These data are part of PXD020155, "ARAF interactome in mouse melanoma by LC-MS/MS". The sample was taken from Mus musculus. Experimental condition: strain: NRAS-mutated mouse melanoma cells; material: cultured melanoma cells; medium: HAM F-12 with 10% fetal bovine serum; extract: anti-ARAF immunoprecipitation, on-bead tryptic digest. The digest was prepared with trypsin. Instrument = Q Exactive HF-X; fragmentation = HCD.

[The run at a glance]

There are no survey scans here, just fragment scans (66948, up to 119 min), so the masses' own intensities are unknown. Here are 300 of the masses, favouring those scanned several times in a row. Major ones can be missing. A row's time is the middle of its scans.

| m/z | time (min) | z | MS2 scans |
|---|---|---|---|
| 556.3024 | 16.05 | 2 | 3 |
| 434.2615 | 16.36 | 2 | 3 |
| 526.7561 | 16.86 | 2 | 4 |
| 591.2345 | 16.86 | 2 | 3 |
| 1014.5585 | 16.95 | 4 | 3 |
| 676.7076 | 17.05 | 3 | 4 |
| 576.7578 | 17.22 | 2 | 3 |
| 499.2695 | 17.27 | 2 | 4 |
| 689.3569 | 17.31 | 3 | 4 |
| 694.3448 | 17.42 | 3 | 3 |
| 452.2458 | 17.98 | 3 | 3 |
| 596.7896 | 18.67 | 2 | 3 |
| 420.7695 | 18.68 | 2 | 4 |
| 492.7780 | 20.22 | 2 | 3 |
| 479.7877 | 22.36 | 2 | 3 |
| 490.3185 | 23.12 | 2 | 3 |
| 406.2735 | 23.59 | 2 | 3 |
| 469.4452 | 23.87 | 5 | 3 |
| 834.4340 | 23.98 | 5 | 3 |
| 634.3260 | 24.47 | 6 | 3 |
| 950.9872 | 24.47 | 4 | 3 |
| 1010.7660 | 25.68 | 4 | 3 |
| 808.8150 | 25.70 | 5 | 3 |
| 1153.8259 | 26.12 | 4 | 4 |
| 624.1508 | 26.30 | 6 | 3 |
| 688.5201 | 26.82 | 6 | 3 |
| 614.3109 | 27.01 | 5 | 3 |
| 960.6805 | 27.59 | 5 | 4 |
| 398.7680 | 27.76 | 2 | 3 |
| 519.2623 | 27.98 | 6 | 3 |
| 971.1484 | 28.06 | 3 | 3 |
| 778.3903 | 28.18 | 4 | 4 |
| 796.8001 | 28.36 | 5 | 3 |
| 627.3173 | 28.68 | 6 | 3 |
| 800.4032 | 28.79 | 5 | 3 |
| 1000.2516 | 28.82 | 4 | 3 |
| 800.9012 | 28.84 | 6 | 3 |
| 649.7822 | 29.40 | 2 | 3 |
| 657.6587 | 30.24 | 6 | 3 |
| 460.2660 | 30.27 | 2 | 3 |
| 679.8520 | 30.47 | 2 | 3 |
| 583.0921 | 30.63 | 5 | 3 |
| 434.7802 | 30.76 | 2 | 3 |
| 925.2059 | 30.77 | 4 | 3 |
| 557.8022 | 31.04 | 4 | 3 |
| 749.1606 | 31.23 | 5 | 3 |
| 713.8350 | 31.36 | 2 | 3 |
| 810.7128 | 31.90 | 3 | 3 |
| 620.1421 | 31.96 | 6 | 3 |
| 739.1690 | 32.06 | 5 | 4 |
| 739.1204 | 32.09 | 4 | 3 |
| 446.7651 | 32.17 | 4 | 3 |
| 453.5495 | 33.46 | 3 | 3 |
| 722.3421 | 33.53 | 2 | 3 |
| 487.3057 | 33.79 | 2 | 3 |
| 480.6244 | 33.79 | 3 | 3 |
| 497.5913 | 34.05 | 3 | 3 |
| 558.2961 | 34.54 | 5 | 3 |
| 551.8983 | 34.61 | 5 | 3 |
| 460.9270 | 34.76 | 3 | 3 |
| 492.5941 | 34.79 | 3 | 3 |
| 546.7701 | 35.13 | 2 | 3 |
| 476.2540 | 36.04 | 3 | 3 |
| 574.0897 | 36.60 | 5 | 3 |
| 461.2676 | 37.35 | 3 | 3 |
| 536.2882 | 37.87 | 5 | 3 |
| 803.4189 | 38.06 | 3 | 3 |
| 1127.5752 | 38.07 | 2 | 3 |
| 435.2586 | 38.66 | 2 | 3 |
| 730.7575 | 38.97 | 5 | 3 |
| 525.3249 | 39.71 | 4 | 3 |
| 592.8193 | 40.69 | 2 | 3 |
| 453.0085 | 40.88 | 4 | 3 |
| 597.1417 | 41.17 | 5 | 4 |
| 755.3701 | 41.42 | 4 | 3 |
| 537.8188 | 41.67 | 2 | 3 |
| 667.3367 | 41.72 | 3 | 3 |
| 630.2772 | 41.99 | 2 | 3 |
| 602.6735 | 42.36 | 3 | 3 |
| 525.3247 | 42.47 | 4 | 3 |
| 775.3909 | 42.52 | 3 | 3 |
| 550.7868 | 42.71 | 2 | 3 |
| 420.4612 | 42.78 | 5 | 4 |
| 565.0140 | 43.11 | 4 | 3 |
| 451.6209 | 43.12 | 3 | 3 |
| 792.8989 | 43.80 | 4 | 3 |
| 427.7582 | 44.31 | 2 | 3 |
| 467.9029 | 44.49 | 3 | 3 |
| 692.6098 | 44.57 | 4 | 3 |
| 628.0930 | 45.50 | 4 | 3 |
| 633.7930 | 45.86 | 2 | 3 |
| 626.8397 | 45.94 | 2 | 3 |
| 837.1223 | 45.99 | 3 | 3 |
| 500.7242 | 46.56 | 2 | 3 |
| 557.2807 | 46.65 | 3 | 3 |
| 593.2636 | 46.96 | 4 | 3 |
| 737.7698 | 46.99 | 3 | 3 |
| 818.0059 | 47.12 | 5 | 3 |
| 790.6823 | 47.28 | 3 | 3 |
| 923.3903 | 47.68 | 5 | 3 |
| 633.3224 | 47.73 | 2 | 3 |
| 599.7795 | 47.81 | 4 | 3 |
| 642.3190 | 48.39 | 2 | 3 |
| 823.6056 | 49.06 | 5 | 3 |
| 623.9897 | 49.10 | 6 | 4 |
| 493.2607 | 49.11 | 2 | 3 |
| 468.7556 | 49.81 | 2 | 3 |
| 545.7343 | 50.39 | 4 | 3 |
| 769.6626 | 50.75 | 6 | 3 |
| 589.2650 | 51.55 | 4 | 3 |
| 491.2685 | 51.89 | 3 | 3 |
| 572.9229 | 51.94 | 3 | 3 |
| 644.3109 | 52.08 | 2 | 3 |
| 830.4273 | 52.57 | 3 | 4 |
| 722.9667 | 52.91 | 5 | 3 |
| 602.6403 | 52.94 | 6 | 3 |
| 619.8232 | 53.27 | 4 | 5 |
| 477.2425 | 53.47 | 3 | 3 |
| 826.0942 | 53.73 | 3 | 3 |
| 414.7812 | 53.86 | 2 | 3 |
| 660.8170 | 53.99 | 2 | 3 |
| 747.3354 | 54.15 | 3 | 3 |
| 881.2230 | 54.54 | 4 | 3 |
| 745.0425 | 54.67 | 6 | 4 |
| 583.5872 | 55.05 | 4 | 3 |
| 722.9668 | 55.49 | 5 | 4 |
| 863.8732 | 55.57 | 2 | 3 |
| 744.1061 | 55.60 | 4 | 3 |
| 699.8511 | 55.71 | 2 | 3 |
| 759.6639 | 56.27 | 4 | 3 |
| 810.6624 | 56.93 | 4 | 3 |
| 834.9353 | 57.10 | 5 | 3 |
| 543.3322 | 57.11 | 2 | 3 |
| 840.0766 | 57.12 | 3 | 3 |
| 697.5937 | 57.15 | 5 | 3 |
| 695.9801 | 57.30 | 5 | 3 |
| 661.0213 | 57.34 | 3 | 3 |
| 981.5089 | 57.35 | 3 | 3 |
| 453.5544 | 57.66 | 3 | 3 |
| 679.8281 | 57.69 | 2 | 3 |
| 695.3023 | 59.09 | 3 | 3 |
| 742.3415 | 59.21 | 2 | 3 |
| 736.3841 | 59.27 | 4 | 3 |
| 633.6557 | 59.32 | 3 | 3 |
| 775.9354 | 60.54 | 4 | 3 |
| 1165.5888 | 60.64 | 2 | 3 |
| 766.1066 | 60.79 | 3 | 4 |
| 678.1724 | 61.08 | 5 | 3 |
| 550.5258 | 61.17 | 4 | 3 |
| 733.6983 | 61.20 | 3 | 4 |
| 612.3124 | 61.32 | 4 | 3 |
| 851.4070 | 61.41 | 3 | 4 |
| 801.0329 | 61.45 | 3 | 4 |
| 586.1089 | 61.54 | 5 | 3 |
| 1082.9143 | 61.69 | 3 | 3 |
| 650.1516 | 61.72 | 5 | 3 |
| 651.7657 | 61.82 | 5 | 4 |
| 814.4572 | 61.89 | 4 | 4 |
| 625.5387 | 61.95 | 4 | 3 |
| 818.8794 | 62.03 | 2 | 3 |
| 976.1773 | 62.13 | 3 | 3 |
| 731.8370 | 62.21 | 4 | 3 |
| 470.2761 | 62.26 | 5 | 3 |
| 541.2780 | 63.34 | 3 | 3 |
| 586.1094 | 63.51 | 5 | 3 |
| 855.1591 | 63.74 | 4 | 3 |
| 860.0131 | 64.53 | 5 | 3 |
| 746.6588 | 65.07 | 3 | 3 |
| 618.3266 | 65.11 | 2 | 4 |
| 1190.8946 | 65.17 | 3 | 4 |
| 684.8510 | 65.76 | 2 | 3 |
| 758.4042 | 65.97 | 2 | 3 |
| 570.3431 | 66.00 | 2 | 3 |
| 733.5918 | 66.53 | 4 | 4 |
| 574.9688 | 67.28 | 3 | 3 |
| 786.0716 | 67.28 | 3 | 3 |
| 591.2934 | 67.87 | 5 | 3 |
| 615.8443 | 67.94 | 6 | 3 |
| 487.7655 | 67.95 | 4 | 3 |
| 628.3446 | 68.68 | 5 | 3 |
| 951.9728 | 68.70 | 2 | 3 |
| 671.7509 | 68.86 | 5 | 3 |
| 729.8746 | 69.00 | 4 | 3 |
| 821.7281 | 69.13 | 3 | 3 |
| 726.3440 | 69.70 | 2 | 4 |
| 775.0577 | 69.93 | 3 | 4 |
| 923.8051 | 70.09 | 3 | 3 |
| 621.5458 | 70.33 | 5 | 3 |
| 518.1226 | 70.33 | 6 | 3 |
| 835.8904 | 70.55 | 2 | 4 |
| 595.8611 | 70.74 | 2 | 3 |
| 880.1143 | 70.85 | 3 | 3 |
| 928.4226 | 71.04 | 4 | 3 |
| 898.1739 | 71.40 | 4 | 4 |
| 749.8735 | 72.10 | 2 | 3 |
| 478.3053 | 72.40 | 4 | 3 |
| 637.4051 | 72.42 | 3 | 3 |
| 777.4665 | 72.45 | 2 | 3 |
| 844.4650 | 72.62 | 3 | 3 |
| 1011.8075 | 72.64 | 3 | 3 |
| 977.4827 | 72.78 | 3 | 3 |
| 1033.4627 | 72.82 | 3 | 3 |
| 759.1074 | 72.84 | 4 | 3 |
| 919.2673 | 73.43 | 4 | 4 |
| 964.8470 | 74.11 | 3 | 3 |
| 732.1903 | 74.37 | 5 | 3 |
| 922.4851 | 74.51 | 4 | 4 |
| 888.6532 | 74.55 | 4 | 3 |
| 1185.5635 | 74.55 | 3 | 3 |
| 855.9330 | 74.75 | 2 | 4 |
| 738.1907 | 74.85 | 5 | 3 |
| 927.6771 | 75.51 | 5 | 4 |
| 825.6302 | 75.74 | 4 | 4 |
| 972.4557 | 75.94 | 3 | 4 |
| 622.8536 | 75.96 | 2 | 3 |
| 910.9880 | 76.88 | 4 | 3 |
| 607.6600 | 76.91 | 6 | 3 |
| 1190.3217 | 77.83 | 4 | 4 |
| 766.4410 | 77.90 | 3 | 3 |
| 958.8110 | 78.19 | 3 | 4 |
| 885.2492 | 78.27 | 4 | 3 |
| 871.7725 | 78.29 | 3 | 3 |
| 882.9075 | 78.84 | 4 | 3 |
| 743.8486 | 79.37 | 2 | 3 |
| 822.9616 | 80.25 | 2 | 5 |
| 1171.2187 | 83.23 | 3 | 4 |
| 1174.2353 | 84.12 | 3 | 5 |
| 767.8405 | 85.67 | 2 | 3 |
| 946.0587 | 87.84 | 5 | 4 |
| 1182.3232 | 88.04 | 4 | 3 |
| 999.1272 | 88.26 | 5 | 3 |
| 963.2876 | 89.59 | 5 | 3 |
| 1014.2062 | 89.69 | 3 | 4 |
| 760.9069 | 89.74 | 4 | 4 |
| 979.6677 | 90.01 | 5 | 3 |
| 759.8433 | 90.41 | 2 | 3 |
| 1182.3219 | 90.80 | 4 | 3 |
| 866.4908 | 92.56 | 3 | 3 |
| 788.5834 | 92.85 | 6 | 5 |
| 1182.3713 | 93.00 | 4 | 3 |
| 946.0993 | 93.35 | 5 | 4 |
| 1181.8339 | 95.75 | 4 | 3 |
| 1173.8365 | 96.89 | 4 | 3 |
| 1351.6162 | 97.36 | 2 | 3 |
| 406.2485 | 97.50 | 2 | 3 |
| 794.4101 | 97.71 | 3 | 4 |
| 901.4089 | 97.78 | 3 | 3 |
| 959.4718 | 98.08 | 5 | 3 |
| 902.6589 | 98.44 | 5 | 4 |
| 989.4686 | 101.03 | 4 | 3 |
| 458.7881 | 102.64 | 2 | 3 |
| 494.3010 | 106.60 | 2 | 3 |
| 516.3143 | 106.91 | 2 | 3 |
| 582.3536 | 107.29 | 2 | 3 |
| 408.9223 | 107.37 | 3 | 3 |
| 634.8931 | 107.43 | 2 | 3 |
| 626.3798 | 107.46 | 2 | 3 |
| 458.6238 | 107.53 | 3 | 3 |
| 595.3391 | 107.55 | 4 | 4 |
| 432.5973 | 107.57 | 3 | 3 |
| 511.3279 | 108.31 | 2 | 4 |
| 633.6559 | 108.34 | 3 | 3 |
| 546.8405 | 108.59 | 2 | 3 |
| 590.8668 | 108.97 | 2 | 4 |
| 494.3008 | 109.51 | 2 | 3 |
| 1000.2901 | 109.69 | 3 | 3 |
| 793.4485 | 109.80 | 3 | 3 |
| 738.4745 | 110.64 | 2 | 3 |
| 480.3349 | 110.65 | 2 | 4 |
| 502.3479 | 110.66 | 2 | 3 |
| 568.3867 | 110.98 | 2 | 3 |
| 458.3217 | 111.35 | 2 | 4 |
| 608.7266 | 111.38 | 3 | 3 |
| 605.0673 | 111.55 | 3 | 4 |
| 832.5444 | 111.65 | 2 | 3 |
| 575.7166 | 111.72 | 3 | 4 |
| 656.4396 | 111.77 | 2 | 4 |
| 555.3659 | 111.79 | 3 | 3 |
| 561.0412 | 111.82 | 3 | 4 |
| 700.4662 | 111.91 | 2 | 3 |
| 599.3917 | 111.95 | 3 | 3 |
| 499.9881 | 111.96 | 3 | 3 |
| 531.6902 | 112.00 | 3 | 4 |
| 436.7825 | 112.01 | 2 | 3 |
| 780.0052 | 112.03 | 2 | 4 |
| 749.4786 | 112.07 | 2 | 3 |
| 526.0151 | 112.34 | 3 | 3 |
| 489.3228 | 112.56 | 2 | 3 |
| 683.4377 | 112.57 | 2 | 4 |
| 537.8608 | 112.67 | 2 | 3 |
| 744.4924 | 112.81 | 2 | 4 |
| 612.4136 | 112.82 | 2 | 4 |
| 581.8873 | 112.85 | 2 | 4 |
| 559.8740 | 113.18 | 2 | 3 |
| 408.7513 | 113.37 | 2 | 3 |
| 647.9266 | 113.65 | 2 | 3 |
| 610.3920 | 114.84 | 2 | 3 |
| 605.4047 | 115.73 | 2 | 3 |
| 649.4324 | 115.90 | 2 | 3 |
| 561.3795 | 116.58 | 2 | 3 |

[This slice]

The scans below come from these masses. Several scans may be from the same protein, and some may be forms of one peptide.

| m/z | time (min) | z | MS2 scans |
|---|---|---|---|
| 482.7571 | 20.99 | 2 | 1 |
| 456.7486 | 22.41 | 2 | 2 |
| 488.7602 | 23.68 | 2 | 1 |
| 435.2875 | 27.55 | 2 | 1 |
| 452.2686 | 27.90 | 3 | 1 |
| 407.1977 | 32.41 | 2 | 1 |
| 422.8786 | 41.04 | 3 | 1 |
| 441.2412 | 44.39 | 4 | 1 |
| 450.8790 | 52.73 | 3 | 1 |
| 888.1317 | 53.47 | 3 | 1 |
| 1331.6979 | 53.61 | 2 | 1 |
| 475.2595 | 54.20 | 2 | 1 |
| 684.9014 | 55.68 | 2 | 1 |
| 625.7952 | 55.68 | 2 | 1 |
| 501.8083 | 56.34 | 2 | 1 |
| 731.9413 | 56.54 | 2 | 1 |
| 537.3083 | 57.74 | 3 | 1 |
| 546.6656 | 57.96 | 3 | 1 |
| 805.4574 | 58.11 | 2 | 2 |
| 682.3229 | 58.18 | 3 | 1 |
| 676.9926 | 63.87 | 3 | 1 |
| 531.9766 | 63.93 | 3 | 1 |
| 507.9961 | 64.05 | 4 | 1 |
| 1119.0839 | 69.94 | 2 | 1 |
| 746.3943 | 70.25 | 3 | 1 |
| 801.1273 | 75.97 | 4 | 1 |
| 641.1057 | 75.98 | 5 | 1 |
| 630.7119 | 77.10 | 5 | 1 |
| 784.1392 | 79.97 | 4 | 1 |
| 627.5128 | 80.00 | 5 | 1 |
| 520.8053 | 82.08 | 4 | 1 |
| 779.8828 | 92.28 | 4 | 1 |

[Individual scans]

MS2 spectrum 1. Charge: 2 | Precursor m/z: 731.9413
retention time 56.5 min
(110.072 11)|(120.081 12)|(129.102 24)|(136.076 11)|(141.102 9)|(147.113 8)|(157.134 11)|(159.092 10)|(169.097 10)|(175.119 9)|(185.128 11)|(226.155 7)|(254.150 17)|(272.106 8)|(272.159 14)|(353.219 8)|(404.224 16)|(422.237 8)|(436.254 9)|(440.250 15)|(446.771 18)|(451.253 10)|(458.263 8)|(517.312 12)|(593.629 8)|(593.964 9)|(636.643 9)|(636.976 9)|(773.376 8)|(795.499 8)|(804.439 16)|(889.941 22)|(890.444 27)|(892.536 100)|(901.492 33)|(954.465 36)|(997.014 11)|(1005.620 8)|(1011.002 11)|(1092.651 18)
Putative peptide: AISVSLPPLRQPGK [0.99]
From: A-kinase anchoring protein 17A (Akap17a, A0AAA9WW07)
Annotated peaks: 129.102 is y1-H2O, 147.113 is y1, 157.134 is a2, 185.128 is b2, 254.150 is b3-H2O, 272.159 is b3, 353.219 is b4-H2O, 440.250 is b5-H2O, 446.771 is y8++, 458.263 is b5, 892.536 is y8, 1005.620 is y9, 1092.651 is y10

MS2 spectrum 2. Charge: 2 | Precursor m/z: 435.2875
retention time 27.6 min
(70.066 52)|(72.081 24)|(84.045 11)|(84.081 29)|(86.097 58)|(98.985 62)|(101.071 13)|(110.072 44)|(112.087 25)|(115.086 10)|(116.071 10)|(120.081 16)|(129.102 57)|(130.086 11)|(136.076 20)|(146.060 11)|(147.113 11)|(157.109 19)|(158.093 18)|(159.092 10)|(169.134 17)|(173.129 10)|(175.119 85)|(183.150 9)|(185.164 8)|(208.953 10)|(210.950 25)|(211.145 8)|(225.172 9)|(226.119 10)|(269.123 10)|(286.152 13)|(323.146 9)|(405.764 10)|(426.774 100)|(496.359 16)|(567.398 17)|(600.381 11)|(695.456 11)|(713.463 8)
Putative peptide: RLLLAQR [0.99]
From: A-kinase anchoring protein 17A (Akap17a, A0AAA9WW07)
Annotated peaks: 84.045 is imm(Q-NH3), 86.097 is imm(L/I), 101.071 is imm(Q), 112.087 is imm(R-NH3), 157.109 is y1-H2O, 158.093 is y1-NH3, 175.119 is y1, 286.152 is y2-NH3, 426.774 is precursor-NH3++, 496.359 is b4, 567.398 is b5, 600.381 is y5, 695.456 is b6, 713.463 is y6

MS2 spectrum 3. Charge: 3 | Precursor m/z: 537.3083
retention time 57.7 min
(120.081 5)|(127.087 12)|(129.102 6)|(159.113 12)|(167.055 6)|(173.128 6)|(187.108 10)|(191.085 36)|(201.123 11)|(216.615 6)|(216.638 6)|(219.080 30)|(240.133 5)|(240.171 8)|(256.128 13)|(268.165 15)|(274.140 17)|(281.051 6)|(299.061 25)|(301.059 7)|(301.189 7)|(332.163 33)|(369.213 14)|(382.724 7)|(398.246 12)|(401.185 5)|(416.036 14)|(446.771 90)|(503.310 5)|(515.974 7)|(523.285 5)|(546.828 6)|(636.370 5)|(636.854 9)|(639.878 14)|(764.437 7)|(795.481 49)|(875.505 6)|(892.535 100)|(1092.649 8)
Compared with scan 1, this peptide measures about 147.04 Da heavier. Recurring here: that scan's y8, y8++ and y10. Shifted by that mass: that scan's b2 to 332.163 (b3 here).
Putative peptide: M(ox)AISVSLPPLRQPGK [0.99]
From: A-kinase anchoring protein 17A (Akap17a, A0AAA9WW07)
Annotated peaks: 129.102 is y1-H2O, 173.128 is internal-IS-CO, 187.108 is y2-NH3, 191.085 is a2, 201.123 is internal-IS, 219.080 is b2, 256.128 is internal-SVS-H2O, 268.165 is b3-CH4SO, 274.140 is internal-SVS, 301.189 is y3, 332.163 is b3, 398.246 is y7++, 401.185 is b4-H2O, 446.771 is y8++, 503.310 is y9++, 515.974 is precursor-CH4SO+++, 546.828 is y10++, 639.878 is y12++, 795.481 is y7, 875.505 is y8-NH3, 892.535 is y8, 1092.649 is y10

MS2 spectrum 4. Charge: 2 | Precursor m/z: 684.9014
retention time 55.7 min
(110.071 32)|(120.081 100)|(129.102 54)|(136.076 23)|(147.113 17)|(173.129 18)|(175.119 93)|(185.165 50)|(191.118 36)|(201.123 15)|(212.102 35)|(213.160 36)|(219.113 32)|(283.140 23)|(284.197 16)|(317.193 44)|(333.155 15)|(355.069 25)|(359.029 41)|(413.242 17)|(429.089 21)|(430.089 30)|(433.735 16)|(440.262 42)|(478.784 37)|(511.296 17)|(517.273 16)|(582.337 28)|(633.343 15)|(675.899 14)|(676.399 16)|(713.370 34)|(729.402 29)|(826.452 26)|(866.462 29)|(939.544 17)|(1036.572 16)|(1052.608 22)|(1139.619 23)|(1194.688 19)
Putative peptide: LVAELLGRAEAAR [0.99]
From: A-kinase anchoring protein 17A (Akap17a, A0AAA9WW07)
Annotated peaks: 175.119 is y1, 185.165 is a2, 213.160 is b2, 284.197 is b3, 317.193 is y3, 413.242 is b4, 478.784 is y9++, 517.273 is y5, 675.899 is precursor-H2O++, 676.399 is precursor-H2O++ isotope, 713.370 is y7-NH3, 826.452 is y8-NH3, 939.544 is y9-NH3, 1052.608 is b10, 1139.619 is y11-NH3, 1194.688 is b12

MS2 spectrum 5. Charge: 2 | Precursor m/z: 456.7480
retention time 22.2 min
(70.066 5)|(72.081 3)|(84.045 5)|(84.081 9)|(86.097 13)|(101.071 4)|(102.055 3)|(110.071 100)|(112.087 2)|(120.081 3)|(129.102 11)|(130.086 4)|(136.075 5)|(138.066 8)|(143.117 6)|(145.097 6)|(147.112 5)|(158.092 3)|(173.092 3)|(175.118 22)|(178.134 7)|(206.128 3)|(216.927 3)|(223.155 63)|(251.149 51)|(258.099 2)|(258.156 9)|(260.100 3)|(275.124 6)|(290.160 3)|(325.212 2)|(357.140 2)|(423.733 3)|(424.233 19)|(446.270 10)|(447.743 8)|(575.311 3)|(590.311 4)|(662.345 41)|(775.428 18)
Putative peptide: HLSEASIR [0.99]
From: A-kinase anchoring protein 17A (Akap17a, A0AAA9WW07)
Annotated peaks: 84.045 is imm(E-H2O), 86.097 is imm(L/I), 102.055 is imm(E), 110.071 is imm(H), 112.087 is imm(R-NH3), 158.092 is y1-NH3, 175.118 is y1, 223.155 is a2, 251.149 is b2, 446.270 is y4, 447.743 is precursor-H2O++, 575.311 is y5, 662.345 is y6, 775.428 is y7

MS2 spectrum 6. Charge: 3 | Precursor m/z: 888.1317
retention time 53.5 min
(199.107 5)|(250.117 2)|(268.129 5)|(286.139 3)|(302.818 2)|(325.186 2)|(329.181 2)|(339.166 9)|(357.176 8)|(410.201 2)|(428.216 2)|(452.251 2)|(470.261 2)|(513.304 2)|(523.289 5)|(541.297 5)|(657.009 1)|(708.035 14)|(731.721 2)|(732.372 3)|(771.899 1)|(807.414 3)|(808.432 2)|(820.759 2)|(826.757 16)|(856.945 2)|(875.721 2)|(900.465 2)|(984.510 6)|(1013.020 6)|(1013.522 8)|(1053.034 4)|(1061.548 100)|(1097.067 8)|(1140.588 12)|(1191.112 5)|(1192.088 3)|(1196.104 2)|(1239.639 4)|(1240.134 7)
Putative peptide: LAPTSAPGPASVASSASGPERPSEAVLR [0.90]
From: A-kinase anchoring protein 17A (Akap17a, A0AAA9WW07)
Annotated peaks: 199.107 is internal-PT, 268.129 is internal-PTS-H2O, 286.139 is internal-PTS, 329.181 is y6-NH3++, 357.176 is internal-APTS, 410.201 is internal-PGPAS, 452.251 is b5-H2O, 470.261 is b5, 513.304 is a6, 523.289 is b6-H2O, 541.297 is b6, 771.899 is y15++, 807.414 is y16++, 826.757 is y26+++, 856.945 is y17++, 900.465 is y18++, 984.510 is y20++, 1013.020 is y21++, 1013.522 is y21++ isotope, 1053.034 is y22-NH3++, 1061.548 is y22++, 1097.067 is y23++, 1140.588 is y24++, 1191.112 is y25++, 1239.639 is y26++, 1240.134 is y26++ isotope

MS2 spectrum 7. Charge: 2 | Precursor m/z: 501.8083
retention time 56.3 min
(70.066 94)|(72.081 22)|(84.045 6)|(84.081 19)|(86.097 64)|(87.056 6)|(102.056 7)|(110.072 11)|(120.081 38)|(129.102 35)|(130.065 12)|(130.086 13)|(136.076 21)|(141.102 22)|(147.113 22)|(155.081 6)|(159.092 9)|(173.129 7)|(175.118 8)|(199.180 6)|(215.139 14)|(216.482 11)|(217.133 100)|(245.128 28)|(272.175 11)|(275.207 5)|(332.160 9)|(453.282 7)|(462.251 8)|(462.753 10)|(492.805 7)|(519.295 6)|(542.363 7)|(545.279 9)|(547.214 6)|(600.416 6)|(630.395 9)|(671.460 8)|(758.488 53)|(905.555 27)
Putative peptide: PFSALRIAK [0.99]
From: A-kinase anchoring protein 17A (Akap17a, A0AAA9WW07)
Annotated peaks: 70.066 is imm(P), 84.081 is imm(K-NH3), 86.097 is imm(L/I), 120.081 is imm(F), 129.102 is y1-H2O, 130.086 is y1-NH3, 147.113 is y1, 217.133 is a2, 245.128 is b2, 332.160 is b3, 453.282 is y8++, 492.805 is precursor-H2O++, 600.416 is y5, 671.460 is y6, 758.488 is y7, 905.555 is y8

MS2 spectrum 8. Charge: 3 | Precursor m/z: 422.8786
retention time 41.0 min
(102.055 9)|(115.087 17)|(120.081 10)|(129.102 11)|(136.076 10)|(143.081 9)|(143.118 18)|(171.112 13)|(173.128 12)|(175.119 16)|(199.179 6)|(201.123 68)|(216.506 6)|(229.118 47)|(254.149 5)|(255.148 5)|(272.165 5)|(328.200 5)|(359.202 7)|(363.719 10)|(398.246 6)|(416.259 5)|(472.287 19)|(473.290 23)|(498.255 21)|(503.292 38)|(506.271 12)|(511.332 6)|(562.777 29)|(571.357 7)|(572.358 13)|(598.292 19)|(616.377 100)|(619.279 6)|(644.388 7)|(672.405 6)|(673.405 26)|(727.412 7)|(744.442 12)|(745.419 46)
Putative peptide: AAEFRADFPSR [0.99]
From: A-kinase anchoring protein 17A (Akap17a, A0AAA9WW07)
Annotated peaks: 102.055 is imm(E), 115.087 is a2, 120.081 is imm(F), 143.081 is b2, 175.119 is y1, 359.202 is y3, 498.255 is y8++, 506.271 is y4, 562.777 is y9++, 598.292 is y10++
Probable co-eluting peptide: VELSQLR/2 at m/z 422.75, with 229.118 is b2, 416.259 is y3, 503.292 is y4, 616.377 is y5, 745.419 is y6

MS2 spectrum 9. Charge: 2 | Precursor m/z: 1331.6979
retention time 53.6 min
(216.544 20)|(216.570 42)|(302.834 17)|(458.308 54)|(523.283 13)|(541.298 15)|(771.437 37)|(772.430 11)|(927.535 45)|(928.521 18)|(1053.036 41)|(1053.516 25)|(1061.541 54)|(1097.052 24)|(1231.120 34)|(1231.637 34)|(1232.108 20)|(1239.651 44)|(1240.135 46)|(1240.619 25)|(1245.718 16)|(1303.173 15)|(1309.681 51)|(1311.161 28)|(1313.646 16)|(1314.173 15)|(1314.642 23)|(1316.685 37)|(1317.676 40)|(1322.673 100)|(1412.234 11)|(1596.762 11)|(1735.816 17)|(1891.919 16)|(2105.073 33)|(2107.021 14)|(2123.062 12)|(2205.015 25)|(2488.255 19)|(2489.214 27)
The same neutral mass as scan 6, in a different charge state and at about the same time. The peaks in common include scan 6's b6, y22++, y23++ and y26++.
Putative peptide: LAPTSAPGPASVASSASGPERPSEAVLR [0.90]
From: A-kinase anchoring protein 17A (Akap17a, A0AAA9WW07)
Annotated peaks: 458.308 is y4, 523.283 is b6-H2O, 541.298 is b6, 771.437 is y7, 927.535 is y8, 1053.036 is y22-NH3++, 1061.541 is y22++, 1097.052 is y23++, 1231.120 is y26-NH3++, 1239.651 is y26++, 1322.673 is precursor-H2O++, 1735.816 is b20, 1891.919 is b21, 2105.073 is y22-NH3, 2488.255 is b27

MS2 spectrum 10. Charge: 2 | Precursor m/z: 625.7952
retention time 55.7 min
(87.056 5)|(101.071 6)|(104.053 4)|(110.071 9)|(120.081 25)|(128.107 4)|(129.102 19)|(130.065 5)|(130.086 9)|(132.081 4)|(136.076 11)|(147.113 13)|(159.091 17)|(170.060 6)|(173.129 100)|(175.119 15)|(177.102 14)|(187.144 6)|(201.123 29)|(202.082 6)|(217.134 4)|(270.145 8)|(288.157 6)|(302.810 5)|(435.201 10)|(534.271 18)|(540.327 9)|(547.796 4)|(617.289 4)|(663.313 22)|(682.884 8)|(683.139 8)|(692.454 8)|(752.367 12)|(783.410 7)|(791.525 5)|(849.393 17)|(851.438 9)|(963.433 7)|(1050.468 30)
Putative peptide: SISNWEVMER [0.99]
From: A-kinase anchoring protein 17A (Akap17a, A0AAA9WW07)
Annotated peaks: 87.056 is imm(N), 104.053 is imm(M), 159.091 is imm(W), 173.129 is a2, 175.119 is y1, 201.123 is b2, 202.082 is internal-SN, 270.145 is b3-H2O, 288.157 is b3, 435.201 is y3, 534.271 is y4, 663.313 is y5, 849.393 is y6, 963.433 is y7, 1050.468 is y8

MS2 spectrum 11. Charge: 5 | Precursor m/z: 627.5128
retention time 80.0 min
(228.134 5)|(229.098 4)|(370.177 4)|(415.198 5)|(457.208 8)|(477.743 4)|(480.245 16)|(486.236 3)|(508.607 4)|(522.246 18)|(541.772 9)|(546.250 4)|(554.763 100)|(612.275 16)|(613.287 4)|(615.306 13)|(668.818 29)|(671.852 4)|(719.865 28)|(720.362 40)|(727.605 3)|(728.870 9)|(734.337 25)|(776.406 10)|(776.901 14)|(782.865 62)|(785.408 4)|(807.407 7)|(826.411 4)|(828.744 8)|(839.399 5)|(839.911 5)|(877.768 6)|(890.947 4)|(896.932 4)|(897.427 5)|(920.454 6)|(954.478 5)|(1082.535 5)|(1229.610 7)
Putative peptide: QVFGAFGEIRHVDIPMLDPYREEMAGR [0.90]
From: A-kinase anchoring protein 17A (Akap17a, A0AAA9WW07)
Annotated peaks: 228.134 is b2, 229.098 is internal-PM, 370.177 is y9+++, 415.198 is b4-NH3, 457.208 is internal-DIPM, 486.236 is b5-NH3, 522.246 is y13+++, 546.250 is y9-NH3++, 554.763 is y9++, 612.275 is y10++, 668.818 is y11++, 719.865 is b13-H2O++, 720.362 is b13-NH3++, 728.870 is b13++, 734.337 is y12++, 776.406 is b14-H2O++, 776.901 is b14-NH3++, 782.865 is y13++, 785.408 is b14++, 828.744 is y21+++, 839.399 is y14++, 877.768 is y22+++, 890.947 is b16-NH3++, 896.932 is y15++, 897.427 is y15++ isotope, 920.454 is y24+++

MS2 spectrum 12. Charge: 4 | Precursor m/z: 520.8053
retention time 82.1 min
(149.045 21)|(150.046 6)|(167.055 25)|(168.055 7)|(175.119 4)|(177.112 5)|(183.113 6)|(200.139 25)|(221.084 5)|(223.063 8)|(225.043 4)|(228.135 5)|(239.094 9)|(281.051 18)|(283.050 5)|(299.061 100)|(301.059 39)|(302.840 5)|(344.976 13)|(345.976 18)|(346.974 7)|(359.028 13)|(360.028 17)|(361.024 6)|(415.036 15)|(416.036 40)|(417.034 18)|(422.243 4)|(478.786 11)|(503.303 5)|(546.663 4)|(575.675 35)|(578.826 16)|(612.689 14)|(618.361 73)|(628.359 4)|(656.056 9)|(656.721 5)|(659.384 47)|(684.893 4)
Putative peptide: NLQSLRLVAELLGRAEAAR [0.99]
From: A-kinase anchoring protein 17A (Akap17a, A0AAA9WW07)
Annotated peaks: 175.119 is y1, 200.139 is a2, 228.135 is b2, 422.243 is y8++, 478.786 is y9++, 546.663 is y15+++, 575.675 is y16+++, 578.826 is y11++, 618.361 is y17+++, 628.359 is y12++, 656.056 is y18+++

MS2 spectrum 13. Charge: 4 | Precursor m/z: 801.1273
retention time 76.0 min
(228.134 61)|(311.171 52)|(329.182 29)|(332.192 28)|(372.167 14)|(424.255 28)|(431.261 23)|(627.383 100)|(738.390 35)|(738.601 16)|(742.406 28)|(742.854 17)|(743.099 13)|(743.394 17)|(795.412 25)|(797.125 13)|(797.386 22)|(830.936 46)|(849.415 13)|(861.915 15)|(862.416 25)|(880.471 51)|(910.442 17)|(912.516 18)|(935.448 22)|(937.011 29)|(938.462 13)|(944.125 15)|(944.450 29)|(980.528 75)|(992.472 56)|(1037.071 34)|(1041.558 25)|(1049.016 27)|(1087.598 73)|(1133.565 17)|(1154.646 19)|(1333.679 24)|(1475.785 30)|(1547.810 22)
Putative peptide: SFHTFSFGGHLNFEAYVQYREYAGFAR [0.90]
From: A-kinase anchoring protein 17A (Akap17a, A0AAA9WW07)
Annotated peaks: 372.167 is b3, 797.386 is y13++, 861.915 is y14++, 862.416 is y14++ isotope, 910.442 is y23+++, 935.448 is y15++, 944.125 is y24+++, 992.472 is y16++, 1049.016 is y17++
Probable co-eluting peptide: NITLSLVANPSHLEAVDPVVQGK/3 at m/z 801.11, with 228.134 is b2, 329.182 is b3, 332.192 is y3, 431.261 is y4, 627.383 is y6, 742.406 is y7, 912.516 is y9, 1041.558 is y10, 1154.646 is y11, 1475.785 is y14

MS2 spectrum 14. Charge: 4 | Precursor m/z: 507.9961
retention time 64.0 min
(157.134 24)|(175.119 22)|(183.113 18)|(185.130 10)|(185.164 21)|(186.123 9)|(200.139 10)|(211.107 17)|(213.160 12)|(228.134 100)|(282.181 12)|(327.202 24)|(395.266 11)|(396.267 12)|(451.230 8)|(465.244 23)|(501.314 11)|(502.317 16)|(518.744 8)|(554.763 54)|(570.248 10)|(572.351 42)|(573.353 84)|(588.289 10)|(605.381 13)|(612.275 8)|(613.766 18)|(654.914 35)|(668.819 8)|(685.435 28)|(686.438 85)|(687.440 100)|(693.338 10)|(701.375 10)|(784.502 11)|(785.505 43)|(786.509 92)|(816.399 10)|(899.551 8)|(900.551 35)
Relative to scan 11, the neutral mass is about 1104.57 Da lighter. The peaks in common include that scan's y9++, y10++ and y11++.
Putative peptide: HVDIPMLDPYREEMAGR [0.90]
From: A-kinase anchoring protein 17A (Akap17a, A0AAA9WW07)
Annotated peaks: 175.119 is y1, 465.244 is b4, 554.763 is y9++, 612.275 is y10++, 668.819 is y11++, 693.338 is b6

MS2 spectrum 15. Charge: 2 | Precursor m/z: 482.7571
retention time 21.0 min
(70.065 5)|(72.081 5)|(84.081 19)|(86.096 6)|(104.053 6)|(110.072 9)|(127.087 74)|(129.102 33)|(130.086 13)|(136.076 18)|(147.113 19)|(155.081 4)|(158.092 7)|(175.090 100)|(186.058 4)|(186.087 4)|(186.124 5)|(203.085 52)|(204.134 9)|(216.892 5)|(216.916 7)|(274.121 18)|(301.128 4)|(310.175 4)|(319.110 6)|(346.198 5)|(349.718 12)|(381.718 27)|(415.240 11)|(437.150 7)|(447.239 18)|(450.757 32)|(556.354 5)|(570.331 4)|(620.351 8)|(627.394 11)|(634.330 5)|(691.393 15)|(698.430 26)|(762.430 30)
Putative peptide: AMAALRGM(ox)K [0.98]
From: A-kinase anchoring protein 17A (Akap17a, A0AAA9WW07)
Annotated peaks: 84.081 is imm(K-NH3), 86.096 is imm(L/I), 104.053 is imm(M), 129.102 is y1-H2O, 130.086 is y1-NH3, 147.113 is y1, 175.090 is a2, 203.085 is b2, 274.121 is b3, 346.198 is y6++, 349.718 is y7-CH4SO++, 381.718 is y7++, 415.240 is y8-CH4SO++, 447.239 is y8++, 450.757 is precursor-CH4SO++, 556.354 is y5-CH4SO, 620.351 is y5, 627.394 is y6-CH4SO, 691.393 is y6, 698.430 is y7-CH4SO, 762.430 is y7

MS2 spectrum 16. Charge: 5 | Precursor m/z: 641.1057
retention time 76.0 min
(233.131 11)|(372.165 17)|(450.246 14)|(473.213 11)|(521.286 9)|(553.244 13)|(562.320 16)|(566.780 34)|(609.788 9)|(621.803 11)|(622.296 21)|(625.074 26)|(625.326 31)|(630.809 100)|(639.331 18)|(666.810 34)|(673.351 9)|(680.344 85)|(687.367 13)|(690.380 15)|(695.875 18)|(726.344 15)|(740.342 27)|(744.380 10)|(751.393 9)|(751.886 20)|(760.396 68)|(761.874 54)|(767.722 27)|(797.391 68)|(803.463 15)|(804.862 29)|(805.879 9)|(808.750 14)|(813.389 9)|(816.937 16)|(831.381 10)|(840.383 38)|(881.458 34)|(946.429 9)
Putative peptide: SFHTFSFGGHLNFEAYVQYREYAGFAR [0.99]
From: A-kinase anchoring protein 17A (Akap17a, A0AAA9WW07)
Annotated peaks: 372.165 is b3, 450.246 is y4, 473.213 is b4, 521.286 is y5, 553.244 is b10++, 566.780 is y9++, 609.788 is b11++, 621.803 is y10-H2O++, 622.296 is y10-NH3++, 630.809 is y10++, 666.810 is b12++, 680.344 is y11++, 740.342 is b13++, 761.874 is y12++, 797.391 is y13++, 804.862 is b14++, 813.389 is y7, 831.381 is b15-H2O++, 840.383 is b15++

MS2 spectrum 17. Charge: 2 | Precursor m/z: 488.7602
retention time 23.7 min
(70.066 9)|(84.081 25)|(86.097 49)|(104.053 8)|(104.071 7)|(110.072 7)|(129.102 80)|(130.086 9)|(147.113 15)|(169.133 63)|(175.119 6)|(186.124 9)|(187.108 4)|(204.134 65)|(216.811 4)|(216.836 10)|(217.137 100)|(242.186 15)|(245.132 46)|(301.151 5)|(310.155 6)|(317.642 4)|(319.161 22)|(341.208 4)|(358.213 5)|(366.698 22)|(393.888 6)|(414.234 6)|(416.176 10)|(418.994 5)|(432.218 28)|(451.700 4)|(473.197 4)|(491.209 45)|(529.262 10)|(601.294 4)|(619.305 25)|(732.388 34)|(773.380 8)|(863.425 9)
Putative peptide: LMLKGDDGK [0.99]
From: A-kinase anchoring protein 17A (Akap17a, A0AAA9WW07)
Annotated peaks: 84.081 is imm(K-NH3), 86.097 is imm(L/I), 104.053 is imm(M), 129.102 is y1-H2O, 130.086 is y1-NH3, 147.113 is y1, 186.124 is y2-H2O, 187.108 is y2-NH3, 204.134 is y2, 217.137 is a2, 242.186 is internal-LK, 245.132 is b2, 301.151 is y3-H2O, 310.155 is y6++, 319.161 is y3, 358.213 is b3, 366.698 is y7++, 414.234 is internal-LKGD, 416.176 is y4-H2O, 432.218 is y8++, 473.197 is y5-H2O, 491.209 is y5, 601.294 is y6-H2O, 619.305 is y6, 732.388 is y7, 773.380 is b7, 863.425 is y8

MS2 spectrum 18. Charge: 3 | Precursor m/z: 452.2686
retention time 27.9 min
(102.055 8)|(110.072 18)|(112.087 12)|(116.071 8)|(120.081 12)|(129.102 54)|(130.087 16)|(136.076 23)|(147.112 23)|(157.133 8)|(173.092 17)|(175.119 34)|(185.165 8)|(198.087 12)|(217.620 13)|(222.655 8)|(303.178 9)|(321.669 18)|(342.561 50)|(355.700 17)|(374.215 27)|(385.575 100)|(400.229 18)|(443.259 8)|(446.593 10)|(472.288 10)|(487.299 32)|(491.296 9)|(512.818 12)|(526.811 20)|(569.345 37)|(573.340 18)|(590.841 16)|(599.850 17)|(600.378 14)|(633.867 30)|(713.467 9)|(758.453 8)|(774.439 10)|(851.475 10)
Compared with scan 2, this peptide measures about 485.22 Da heavier. The peaks in common include scan 2's y1, y5 and y6.
Putative peptide: AEERRLLLAQR [0.99]
From: A-kinase anchoring protein 17A (Akap17a, A0AAA9WW07)
Annotated peaks: 102.055 is imm(E), 112.087 is imm(R-NH3), 173.092 is a2, 175.119 is y1, 303.178 is y2, 321.669 is b5++, 342.561 is y8+++, 374.215 is y3, 385.575 is y9+++, 446.593 is precursor-NH3+++, 487.299 is y4, 491.296 is b8++, 526.811 is b9++, 569.345 is y9-NH3++, 590.841 is b10++, 600.378 is y5, 633.867 is y10-NH3++, 713.467 is y6, 851.475 is b7-NH3

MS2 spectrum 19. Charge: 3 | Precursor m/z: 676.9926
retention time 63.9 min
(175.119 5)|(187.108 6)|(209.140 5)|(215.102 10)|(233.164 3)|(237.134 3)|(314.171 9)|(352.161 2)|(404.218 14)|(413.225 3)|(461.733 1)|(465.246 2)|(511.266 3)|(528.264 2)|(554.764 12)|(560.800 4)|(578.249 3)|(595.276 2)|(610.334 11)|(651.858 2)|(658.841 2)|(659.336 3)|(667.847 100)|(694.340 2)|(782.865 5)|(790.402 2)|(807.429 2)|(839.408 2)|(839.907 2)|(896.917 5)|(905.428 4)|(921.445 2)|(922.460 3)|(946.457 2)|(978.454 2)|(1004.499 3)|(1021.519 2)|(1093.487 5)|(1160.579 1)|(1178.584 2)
Same neutral mass as scan 14, at another charge and at about the same time. Recurring here: scan 14's b4, y1 and y9++.
Putative peptide: HVDIPMLDPYREEMAGR [0.90]
From: A-kinase anchoring protein 17A (Akap17a, A0AAA9WW07)
Annotated peaks: 175.119 is y1, 209.140 is a2, 237.134 is b2, 352.161 is b3, 465.246 is b4, 554.764 is y9++, 782.865 is y13++, 839.408 is y14++, 839.907 is y14++ isotope, 896.917 is y15++, 921.445 is b8, 946.457 is y16++

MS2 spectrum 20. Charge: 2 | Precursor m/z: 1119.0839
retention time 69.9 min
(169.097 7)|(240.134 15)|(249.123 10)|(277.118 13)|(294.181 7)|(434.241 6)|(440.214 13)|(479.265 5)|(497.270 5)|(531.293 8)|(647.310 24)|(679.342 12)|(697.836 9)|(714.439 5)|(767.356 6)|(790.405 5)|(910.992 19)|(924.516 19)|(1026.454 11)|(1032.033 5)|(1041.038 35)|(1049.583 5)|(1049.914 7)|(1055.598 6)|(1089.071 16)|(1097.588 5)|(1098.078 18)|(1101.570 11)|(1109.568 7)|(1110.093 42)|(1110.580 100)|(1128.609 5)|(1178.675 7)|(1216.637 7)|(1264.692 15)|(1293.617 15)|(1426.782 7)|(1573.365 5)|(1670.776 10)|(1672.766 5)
Putative peptide: STLDFIRFEGEVENRGLVR [0.60]
From: A-kinase anchoring protein 17A (Akap17a, A0AAA9WW07), if the peptide is right
Annotated peaks: 714.439 is y6, 910.992 is y15++, 1032.033 is b18++, 1109.568 is b9, 1110.093 is precursor-H2O++, 1110.580 is precursor-NH3++, 1128.609 is y10

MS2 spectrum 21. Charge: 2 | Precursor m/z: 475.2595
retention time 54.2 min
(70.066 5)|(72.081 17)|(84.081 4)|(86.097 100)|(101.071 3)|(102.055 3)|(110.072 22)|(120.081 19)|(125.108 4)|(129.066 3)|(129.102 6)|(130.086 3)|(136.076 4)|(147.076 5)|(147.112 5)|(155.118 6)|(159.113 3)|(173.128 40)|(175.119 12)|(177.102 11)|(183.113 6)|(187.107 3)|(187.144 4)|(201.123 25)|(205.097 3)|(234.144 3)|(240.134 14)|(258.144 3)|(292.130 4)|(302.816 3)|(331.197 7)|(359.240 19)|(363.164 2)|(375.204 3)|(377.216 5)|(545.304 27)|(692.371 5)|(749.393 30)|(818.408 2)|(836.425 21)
Putative peptide: LSGFADALR [0.99]
From: A-kinase anchoring protein 17A (Akap17a, A0AAA9WW07)
Annotated peaks: 86.097 is imm(L/I), 120.081 is imm(F), 173.128 is a2, 175.119 is y1, 177.102 is internal-GF-CO, 183.113 is b2-H2O, 201.123 is b2, 205.097 is internal-GF, 240.134 is b3-H2O, 258.144 is b3, 292.130 is internal-SGF, 359.240 is y3, 363.164 is internal-SGFA, 375.204 is y7++, 545.304 is y5, 692.371 is y6, 749.393 is y7, 818.408 is y8-H2O, 836.425 is y8

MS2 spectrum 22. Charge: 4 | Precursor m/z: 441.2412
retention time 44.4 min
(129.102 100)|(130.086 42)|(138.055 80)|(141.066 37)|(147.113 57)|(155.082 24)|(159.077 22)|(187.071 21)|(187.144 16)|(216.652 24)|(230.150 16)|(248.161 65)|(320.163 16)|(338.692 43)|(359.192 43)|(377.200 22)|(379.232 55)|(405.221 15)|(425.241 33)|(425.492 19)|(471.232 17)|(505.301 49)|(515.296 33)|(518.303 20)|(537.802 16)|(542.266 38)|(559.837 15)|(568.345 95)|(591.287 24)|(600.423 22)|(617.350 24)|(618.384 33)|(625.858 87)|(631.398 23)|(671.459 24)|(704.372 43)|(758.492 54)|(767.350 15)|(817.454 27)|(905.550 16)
Against scan 7, this peptide measures about 759.33 Da heavier. Shared peaks include that scan's y1, y5, y6, y7 and y8.
Putative peptide: AM(ox)AGARDAPFSALRIAK [0.90]
From: A-kinase anchoring protein 17A (Akap17a, A0AAA9WW07)
Annotated peaks: 129.102 is y1-H2O, 130.086 is y1-NH3, 147.113 is y1, 155.082 is b2-CH4SO, 425.241 is precursor-CH4SO++++, 425.492 is precursor-CH4SO++++ isotope, 515.296 is y15+++, 600.423 is y5, 671.459 is y6, 758.492 is y7, 905.550 is y8

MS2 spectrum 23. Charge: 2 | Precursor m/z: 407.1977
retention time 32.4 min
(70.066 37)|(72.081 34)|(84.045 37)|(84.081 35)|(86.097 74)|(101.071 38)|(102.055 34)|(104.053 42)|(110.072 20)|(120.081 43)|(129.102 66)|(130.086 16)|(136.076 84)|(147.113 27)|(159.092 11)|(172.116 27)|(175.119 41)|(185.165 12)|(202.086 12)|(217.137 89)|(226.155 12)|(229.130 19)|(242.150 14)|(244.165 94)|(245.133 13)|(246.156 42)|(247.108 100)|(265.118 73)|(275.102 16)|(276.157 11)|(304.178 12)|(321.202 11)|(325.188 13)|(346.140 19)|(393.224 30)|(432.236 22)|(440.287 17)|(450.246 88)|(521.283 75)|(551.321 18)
Putative peptide: EYAGFAR [0.99]
From: A-kinase anchoring protein 17A (Akap17a, A0AAA9WW07)
Annotated peaks: 84.045 is imm(E-H2O), 102.055 is a1, 120.081 is imm(F), 136.076 is imm(Y), 175.119 is y1, 229.130 is y2-NH3, 246.156 is y2, 265.118 is a2, 275.102 is b2-H2O, 346.140 is b3-H2O, 393.224 is y3, 432.236 is y4-H2O, 450.246 is y4, 521.283 is y5

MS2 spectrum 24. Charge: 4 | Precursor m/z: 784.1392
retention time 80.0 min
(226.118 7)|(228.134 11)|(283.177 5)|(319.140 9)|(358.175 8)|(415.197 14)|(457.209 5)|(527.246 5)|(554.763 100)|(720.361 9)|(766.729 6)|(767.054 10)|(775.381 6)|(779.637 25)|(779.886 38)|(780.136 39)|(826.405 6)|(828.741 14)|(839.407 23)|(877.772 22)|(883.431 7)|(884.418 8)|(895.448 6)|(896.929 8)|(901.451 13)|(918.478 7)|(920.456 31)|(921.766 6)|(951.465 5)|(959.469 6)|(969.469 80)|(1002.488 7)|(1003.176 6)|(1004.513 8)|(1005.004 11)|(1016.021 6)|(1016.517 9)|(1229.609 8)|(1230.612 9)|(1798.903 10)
The same neutral mass as scan 11, at another charge and at about the same time. Shared peaks include scan 11's b2, y9++, y14++, y15++, y21+++, y22+++ and y24+++.
Putative peptide: QVFGAFGEIRHVDIPMLDPYREEMAGR [0.90]
From: A-kinase anchoring protein 17A (Akap17a, A0AAA9WW07)
Annotated peaks: 228.134 is b2, 358.175 is b3-NH3, 415.197 is b4-NH3, 457.209 is internal-DIPM, 554.763 is y9++, 720.361 is b13-NH3++, 766.729 is y19+++, 779.637 is precursor-H2O++++, 779.886 is precursor-NH3++++, 780.136 is precursor-NH3++++ isotope, 828.741 is y21+++, 839.407 is y14++, 877.772 is y22+++, 896.929 is y15++, 901.451 is y23+++, 920.456 is y24+++, 969.469 is y25+++, 1002.488 is y26+++, 1004.513 is b18-H2O++, 1005.004 is b18-NH3++

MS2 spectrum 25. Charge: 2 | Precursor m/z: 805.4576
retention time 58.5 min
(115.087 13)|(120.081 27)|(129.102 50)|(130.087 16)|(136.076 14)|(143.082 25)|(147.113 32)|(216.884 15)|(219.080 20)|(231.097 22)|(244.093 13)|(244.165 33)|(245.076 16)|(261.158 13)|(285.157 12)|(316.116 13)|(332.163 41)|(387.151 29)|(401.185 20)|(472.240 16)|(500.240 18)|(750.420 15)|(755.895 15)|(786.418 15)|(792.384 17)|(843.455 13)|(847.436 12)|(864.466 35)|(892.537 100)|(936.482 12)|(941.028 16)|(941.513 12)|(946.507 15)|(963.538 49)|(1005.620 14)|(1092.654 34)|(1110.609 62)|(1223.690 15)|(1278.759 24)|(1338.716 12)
The same neutral mass as scan 3, at another charge. The peaks in common include scan 3's b2, b3, y8 and y10.
Putative peptide: M(ox)AISVSLPPLRQPGK [0.90]
From: A-kinase anchoring protein 17A (Akap17a, A0AAA9WW07)
Annotated peaks: 129.102 is y1-H2O, 130.087 is y1-NH3, 147.113 is y1, 219.080 is b2, 332.163 is b3, 401.185 is b4-H2O, 892.537 is y8, 1005.620 is y9, 1092.654 is y10, 1278.759 is y12
Probable co-eluting peptide: AAEDLFVNIRGYNK/2 at m/z 805.42, with 143.082 is b2, 261.158 is y2, 387.151 is b4, 864.466 is y7, 963.538 is y8, 1110.609 is y9, 1223.690 is y10, 1338.716 is y11

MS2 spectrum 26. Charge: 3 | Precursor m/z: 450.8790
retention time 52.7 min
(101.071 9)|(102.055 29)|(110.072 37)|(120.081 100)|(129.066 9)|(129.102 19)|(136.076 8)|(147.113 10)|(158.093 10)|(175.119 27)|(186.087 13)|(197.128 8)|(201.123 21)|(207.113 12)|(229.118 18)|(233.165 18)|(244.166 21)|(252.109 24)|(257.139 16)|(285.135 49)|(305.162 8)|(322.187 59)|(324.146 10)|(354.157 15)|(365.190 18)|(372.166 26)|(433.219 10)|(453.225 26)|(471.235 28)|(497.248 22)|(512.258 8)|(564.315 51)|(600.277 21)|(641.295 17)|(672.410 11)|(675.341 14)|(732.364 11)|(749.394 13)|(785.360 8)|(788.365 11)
Putative peptide: SFHTFSFGGHLN [0.55]
From: A-kinase anchoring protein 17A (Akap17a, A0AAA9WW07), if the peptide is right
Annotated peaks: 110.072 is imm(H), 120.081 is imm(F), 207.113 is a2, 229.118 is y2-NH3, 252.109 is internal-GGH, 354.157 is b6++, 372.166 is b3, 497.248 is y5

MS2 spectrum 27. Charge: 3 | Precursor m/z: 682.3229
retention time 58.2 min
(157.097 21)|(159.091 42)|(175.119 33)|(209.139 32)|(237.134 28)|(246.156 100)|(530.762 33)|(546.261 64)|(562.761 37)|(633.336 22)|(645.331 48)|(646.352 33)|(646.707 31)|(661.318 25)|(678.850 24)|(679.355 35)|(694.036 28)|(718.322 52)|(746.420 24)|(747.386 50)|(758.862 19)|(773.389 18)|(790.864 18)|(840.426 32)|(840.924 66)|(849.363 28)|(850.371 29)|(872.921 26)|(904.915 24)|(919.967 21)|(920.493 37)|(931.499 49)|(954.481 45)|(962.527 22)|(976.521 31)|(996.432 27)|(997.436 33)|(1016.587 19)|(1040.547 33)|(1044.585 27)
Against scan 19, the neutral mass is about 15.99 Da heavier. The peaks in common include scan 19's b2 and y1. Shifted by that mass, divided by the ion's charge: scan 19's y9++ to 562.761, y13++ to 790.864, y15++ to 904.915.
Putative peptide: HVDIPMLDPYREEM(ox)AGR [0.90]
From: A-kinase anchoring protein 17A (Akap17a, A0AAA9WW07)
Annotated peaks: 175.119 is y1, 209.139 is a2, 237.134 is b2, 530.762 is y9-CH4SO++, 562.761 is y9++, 758.862 is y13-CH4SO++, 790.864 is y13++, 872.921 is y15-CH4SO++, 904.915 is y15++
Probable co-eluting peptide: IREFSLAGGIWHGRAEGLQVGQDAR/4 at m/z 681.61, with 246.156 is y2, 546.261 is y5, 633.336 is b5, 645.331 is y6, 746.420 is b6, 773.389 is y7, 931.499 is b9, 1044.585 is b10

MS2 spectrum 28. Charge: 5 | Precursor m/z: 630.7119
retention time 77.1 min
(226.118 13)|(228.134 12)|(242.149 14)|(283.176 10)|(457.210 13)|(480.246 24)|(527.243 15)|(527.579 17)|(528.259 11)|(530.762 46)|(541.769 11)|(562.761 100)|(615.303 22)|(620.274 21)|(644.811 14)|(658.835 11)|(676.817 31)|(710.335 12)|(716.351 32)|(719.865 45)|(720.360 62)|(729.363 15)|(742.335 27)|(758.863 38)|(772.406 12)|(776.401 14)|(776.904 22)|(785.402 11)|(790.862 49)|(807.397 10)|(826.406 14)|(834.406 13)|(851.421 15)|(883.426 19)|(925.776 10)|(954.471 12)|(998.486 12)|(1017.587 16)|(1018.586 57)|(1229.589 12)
Against scan 24, this peptide measures about 16.00 Da heavier. Shared peaks include that scan's b2. Shifted by that mass, divided by the ion's charge: that scan's y9++ to 562.761, y24+++ to 925.776.
Putative peptide: QVFGAFGEIRHVDIPMLDPYREEM(ox)AGR [0.90]
From: A-kinase anchoring protein 17A (Akap17a, A0AAA9WW07)
Annotated peaks: 228.134 is b2, 457.210 is internal-DIPM, 527.579 is y13+++, 530.762 is y9-CH4SO++, 562.761 is y9++, 620.274 is y10++, 676.817 is y11++, 710.335 is y12-CH4SO++, 719.865 is b13-H2O++, 720.360 is b13-NH3++, 742.335 is y12++, 758.863 is y13-CH4SO++, 776.401 is b14-H2O++, 776.904 is b14-NH3++, 785.402 is b14++, 790.862 is y13++, 925.776 is y24+++

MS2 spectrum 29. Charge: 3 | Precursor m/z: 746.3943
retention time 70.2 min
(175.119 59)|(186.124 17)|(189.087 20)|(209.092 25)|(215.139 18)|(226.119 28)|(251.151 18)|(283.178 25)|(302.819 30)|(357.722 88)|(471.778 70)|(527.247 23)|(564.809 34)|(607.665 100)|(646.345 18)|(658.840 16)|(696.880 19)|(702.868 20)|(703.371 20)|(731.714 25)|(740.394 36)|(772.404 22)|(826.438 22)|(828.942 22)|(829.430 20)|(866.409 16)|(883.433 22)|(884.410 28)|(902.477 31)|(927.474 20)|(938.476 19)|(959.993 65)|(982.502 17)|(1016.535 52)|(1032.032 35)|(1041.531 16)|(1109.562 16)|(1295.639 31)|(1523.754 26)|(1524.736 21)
Putative peptide: STLDFIRFEGEVENRGLVR [0.90]
From: A-kinase anchoring protein 17A (Akap17a, A0AAA9WW07)
Annotated peaks: 175.119 is y1, 189.087 is b2, 215.139 is internal-TL, 357.722 is y6++, 471.778 is y8++, 564.809 is y10++, 702.868 is y12++, 703.371 is y12++ isotope, 740.394 is precursor-H2O+++, 772.404 is y13-NH3++, 828.942 is y14-NH3++, 902.477 is y15-NH3++, 959.993 is y16-NH3++, 982.502 is b17++, 1016.535 is y17-NH3++, 1032.032 is b18++, 1109.562 is b9, 1295.639 is b11, 1523.754 is b13

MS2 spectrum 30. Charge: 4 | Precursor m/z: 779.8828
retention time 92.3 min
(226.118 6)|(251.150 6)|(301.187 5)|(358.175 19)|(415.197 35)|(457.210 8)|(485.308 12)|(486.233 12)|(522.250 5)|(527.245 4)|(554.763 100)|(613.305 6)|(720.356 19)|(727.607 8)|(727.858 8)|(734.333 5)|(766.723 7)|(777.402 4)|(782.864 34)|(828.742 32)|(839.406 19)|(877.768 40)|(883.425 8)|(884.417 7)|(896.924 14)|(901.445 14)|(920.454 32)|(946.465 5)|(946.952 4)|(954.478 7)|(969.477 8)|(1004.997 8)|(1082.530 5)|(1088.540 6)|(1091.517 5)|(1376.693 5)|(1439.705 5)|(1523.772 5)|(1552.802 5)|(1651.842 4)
Against scan 11, this peptide measures about 17.03 Da lighter. The peaks in common include scan 11's y12++, y13++, y13+++, y14++, y15++, y21+++, y22+++ and y24+++. Moved by the same mass, divided by the ion's charge: scan 11's b13++ to 720.356.
Putative peptide: (pyro)-QVFGAFGEIRHVDIPMLDPYREEMAGR [0.99]
From: A-kinase anchoring protein 17A (Akap17a, A0AAA9WW07)
Annotated peaks: 358.175 is b3, 415.197 is b4, 457.210 is internal-DIPM, 486.233 is b5, 522.250 is y13+++, 554.763 is y9++, 613.305 is b11++, 720.356 is b13++, 734.333 is y12++, 766.723 is y19+++, 782.864 is y13++, 828.742 is y21+++, 839.406 is y14++, 877.768 is y22+++, 896.924 is y15++, 901.445 is y23+++, 920.454 is y24+++, 946.465 is y16++, 969.477 is y25+++, 1004.997 is b18++, 1088.540 is b10, 1439.705 is b13, 1552.802 is b14

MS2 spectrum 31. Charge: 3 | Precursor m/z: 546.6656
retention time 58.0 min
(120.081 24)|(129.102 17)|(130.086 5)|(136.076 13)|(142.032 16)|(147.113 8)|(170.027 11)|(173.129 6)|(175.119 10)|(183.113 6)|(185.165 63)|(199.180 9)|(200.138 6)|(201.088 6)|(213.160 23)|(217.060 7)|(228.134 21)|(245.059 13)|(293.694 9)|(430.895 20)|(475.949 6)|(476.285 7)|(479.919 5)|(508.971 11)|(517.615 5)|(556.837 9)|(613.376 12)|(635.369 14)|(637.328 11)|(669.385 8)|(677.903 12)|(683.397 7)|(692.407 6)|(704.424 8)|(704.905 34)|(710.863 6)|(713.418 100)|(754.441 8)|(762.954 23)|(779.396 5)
Against scan 4, the neutral mass is about 269.19 Da heavier. The peaks in common include scan 4's b2 and y1. Moved by the same mass, divided by the ion's charge: that scan's y9++ to 613.376 (y11++ here).
Putative peptide: LVAELLGRAEAARLR [0.99]
From: A-kinase anchoring protein 17A (Akap17a, A0AAA9WW07)
Annotated peaks: 175.119 is y1, 185.165 is a2, 201.088 is internal-AE, 213.160 is b2, 293.694 is y5++, 475.949 is y13+++, 476.285 is y13+++ isotope, 508.971 is y14+++, 556.837 is y10++, 613.376 is y11++, 669.385 is y12-NH3++, 677.903 is y12++, 704.424 is y13-H2O++, 704.905 is y13-NH3++, 713.418 is y13++, 754.441 is y14-NH3++, 762.954 is y14++

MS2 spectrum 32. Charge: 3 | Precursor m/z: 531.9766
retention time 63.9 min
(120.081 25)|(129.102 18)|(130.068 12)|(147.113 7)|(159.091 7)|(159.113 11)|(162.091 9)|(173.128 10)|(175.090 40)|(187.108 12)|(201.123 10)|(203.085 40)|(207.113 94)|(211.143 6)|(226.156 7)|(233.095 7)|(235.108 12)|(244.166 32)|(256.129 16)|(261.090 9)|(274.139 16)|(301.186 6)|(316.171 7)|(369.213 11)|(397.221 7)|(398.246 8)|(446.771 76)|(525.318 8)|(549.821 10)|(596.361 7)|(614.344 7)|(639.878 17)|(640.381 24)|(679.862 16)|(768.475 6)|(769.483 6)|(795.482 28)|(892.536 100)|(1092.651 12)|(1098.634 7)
Compared with scan 25, this peptide measures about 15.99 Da lighter. Recurring here: that scan's y1, y8 and y10. Moved by the same mass: that scan's b2 to 203.085, b3 to 316.171.
Putative peptide: MAISVSLPPLRQPGK [0.98]
From: A-kinase anchoring protein 17A (Akap17a, A0AAA9WW07)
Annotated peaks: 129.102 is y1-H2O, 147.113 is y1, 173.128 is internal-IS-CO, 175.090 is a2, 187.108 is y2-NH3, 201.123 is internal-IS, 203.085 is b2, 211.143 is internal-LP, 256.129 is internal-SVS-H2O, 274.139 is internal-SVS, 301.186 is y3, 316.171 is b3, 398.246 is y7++, 446.771 is y8++, 596.361 is y11++, 639.878 is y12++, 640.381 is y12++ isotope, 795.482 is y7, 892.536 is y8, 1092.651 is y10

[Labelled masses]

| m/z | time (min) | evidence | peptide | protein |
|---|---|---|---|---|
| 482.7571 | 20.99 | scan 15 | AMAALRGM(ox)K | Akap17a |
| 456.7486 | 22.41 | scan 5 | HLSEASIR | Akap17a |
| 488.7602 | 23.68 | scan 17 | LMLKGDDGK | Akap17a |
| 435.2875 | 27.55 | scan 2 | RLLLAQR | Akap17a |
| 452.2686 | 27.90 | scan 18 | AEERRLLLAQR | Akap17a |
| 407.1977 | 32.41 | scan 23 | EYAGFAR | Akap17a |
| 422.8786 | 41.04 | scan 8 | AAEFRADFPSR | Akap17a |
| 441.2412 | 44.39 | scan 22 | AM(ox)AGARDAPFSALRIAK | Akap17a |
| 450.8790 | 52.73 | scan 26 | SFHTFSFGGHLN (uncertain) | Akap17a, if the peptide is right |
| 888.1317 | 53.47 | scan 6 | LAPTSAPGPASVASSASGPERPSEAVLR | Akap17a |
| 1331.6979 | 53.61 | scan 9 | LAPTSAPGPASVASSASGPERPSEAVLR | Akap17a |
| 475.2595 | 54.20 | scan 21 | LSGFADALR | Akap17a |
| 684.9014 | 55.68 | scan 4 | LVAELLGRAEAAR | Akap17a |
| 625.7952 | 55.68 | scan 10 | SISNWEVMER | Akap17a |
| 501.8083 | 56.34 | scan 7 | PFSALRIAK | Akap17a |
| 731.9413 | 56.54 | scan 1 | AISVSLPPLRQPGK | Akap17a |
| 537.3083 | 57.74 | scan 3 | M(ox)AISVSLPPLRQPGK | Akap17a |
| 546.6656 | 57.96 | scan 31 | LVAELLGRAEAARLR | Akap17a |
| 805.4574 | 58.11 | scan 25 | M(ox)AISVSLPPLRQPGK | Akap17a |
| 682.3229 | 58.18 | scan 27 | HVDIPMLDPYREEM(ox)AGR | Akap17a |
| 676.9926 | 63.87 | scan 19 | HVDIPMLDPYREEMAGR | Akap17a |
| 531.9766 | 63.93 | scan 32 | MAISVSLPPLRQPGK | Akap17a |
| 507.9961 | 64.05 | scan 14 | HVDIPMLDPYREEMAGR | Akap17a |
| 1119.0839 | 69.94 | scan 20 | STLDFIRFEGEVENRGLVR (uncertain) | Akap17a, if the peptide is right |
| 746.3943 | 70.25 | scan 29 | STLDFIRFEGEVENRGLVR | Akap17a |
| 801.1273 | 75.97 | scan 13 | SFHTFSFGGHLNFEAYVQYREYAGFAR | Akap17a |
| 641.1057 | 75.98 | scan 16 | SFHTFSFGGHLNFEAYVQYREYAGFAR | Akap17a |
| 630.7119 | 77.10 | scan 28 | QVFGAFGEIRHVDIPMLDPYREEM(ox)AGR | Akap17a |
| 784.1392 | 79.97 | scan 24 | QVFGAFGEIRHVDIPMLDPYREEMAGR | Akap17a |
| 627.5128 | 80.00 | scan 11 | QVFGAFGEIRHVDIPMLDPYREEMAGR | Akap17a |
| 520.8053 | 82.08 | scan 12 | NLQSLRLVAELLGRAEAAR | Akap17a |
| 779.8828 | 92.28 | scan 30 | (pyro)-QVFGAFGEIRHVDIPMLDPYREEMAGR | Akap17a |

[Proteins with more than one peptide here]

- Scans 1, 2, 3, 4, 5, 6, 7, 8, 9, 10, 11, 12, 13, 14, 15, 16, 17, 18, 19, 21, 22, 23, 24, 25, 27, 28, 29, 30, 31 and 32: 21 peptides of A-kinase anchoring protein 17A (Akap17a, A0AAA9WW07). These scans cover residues 30-54, 57-92, 105-113, 116-126, 204-303, 318-325 and 414-445 of its 717 residues. Scans 20 and 26 may belong here too.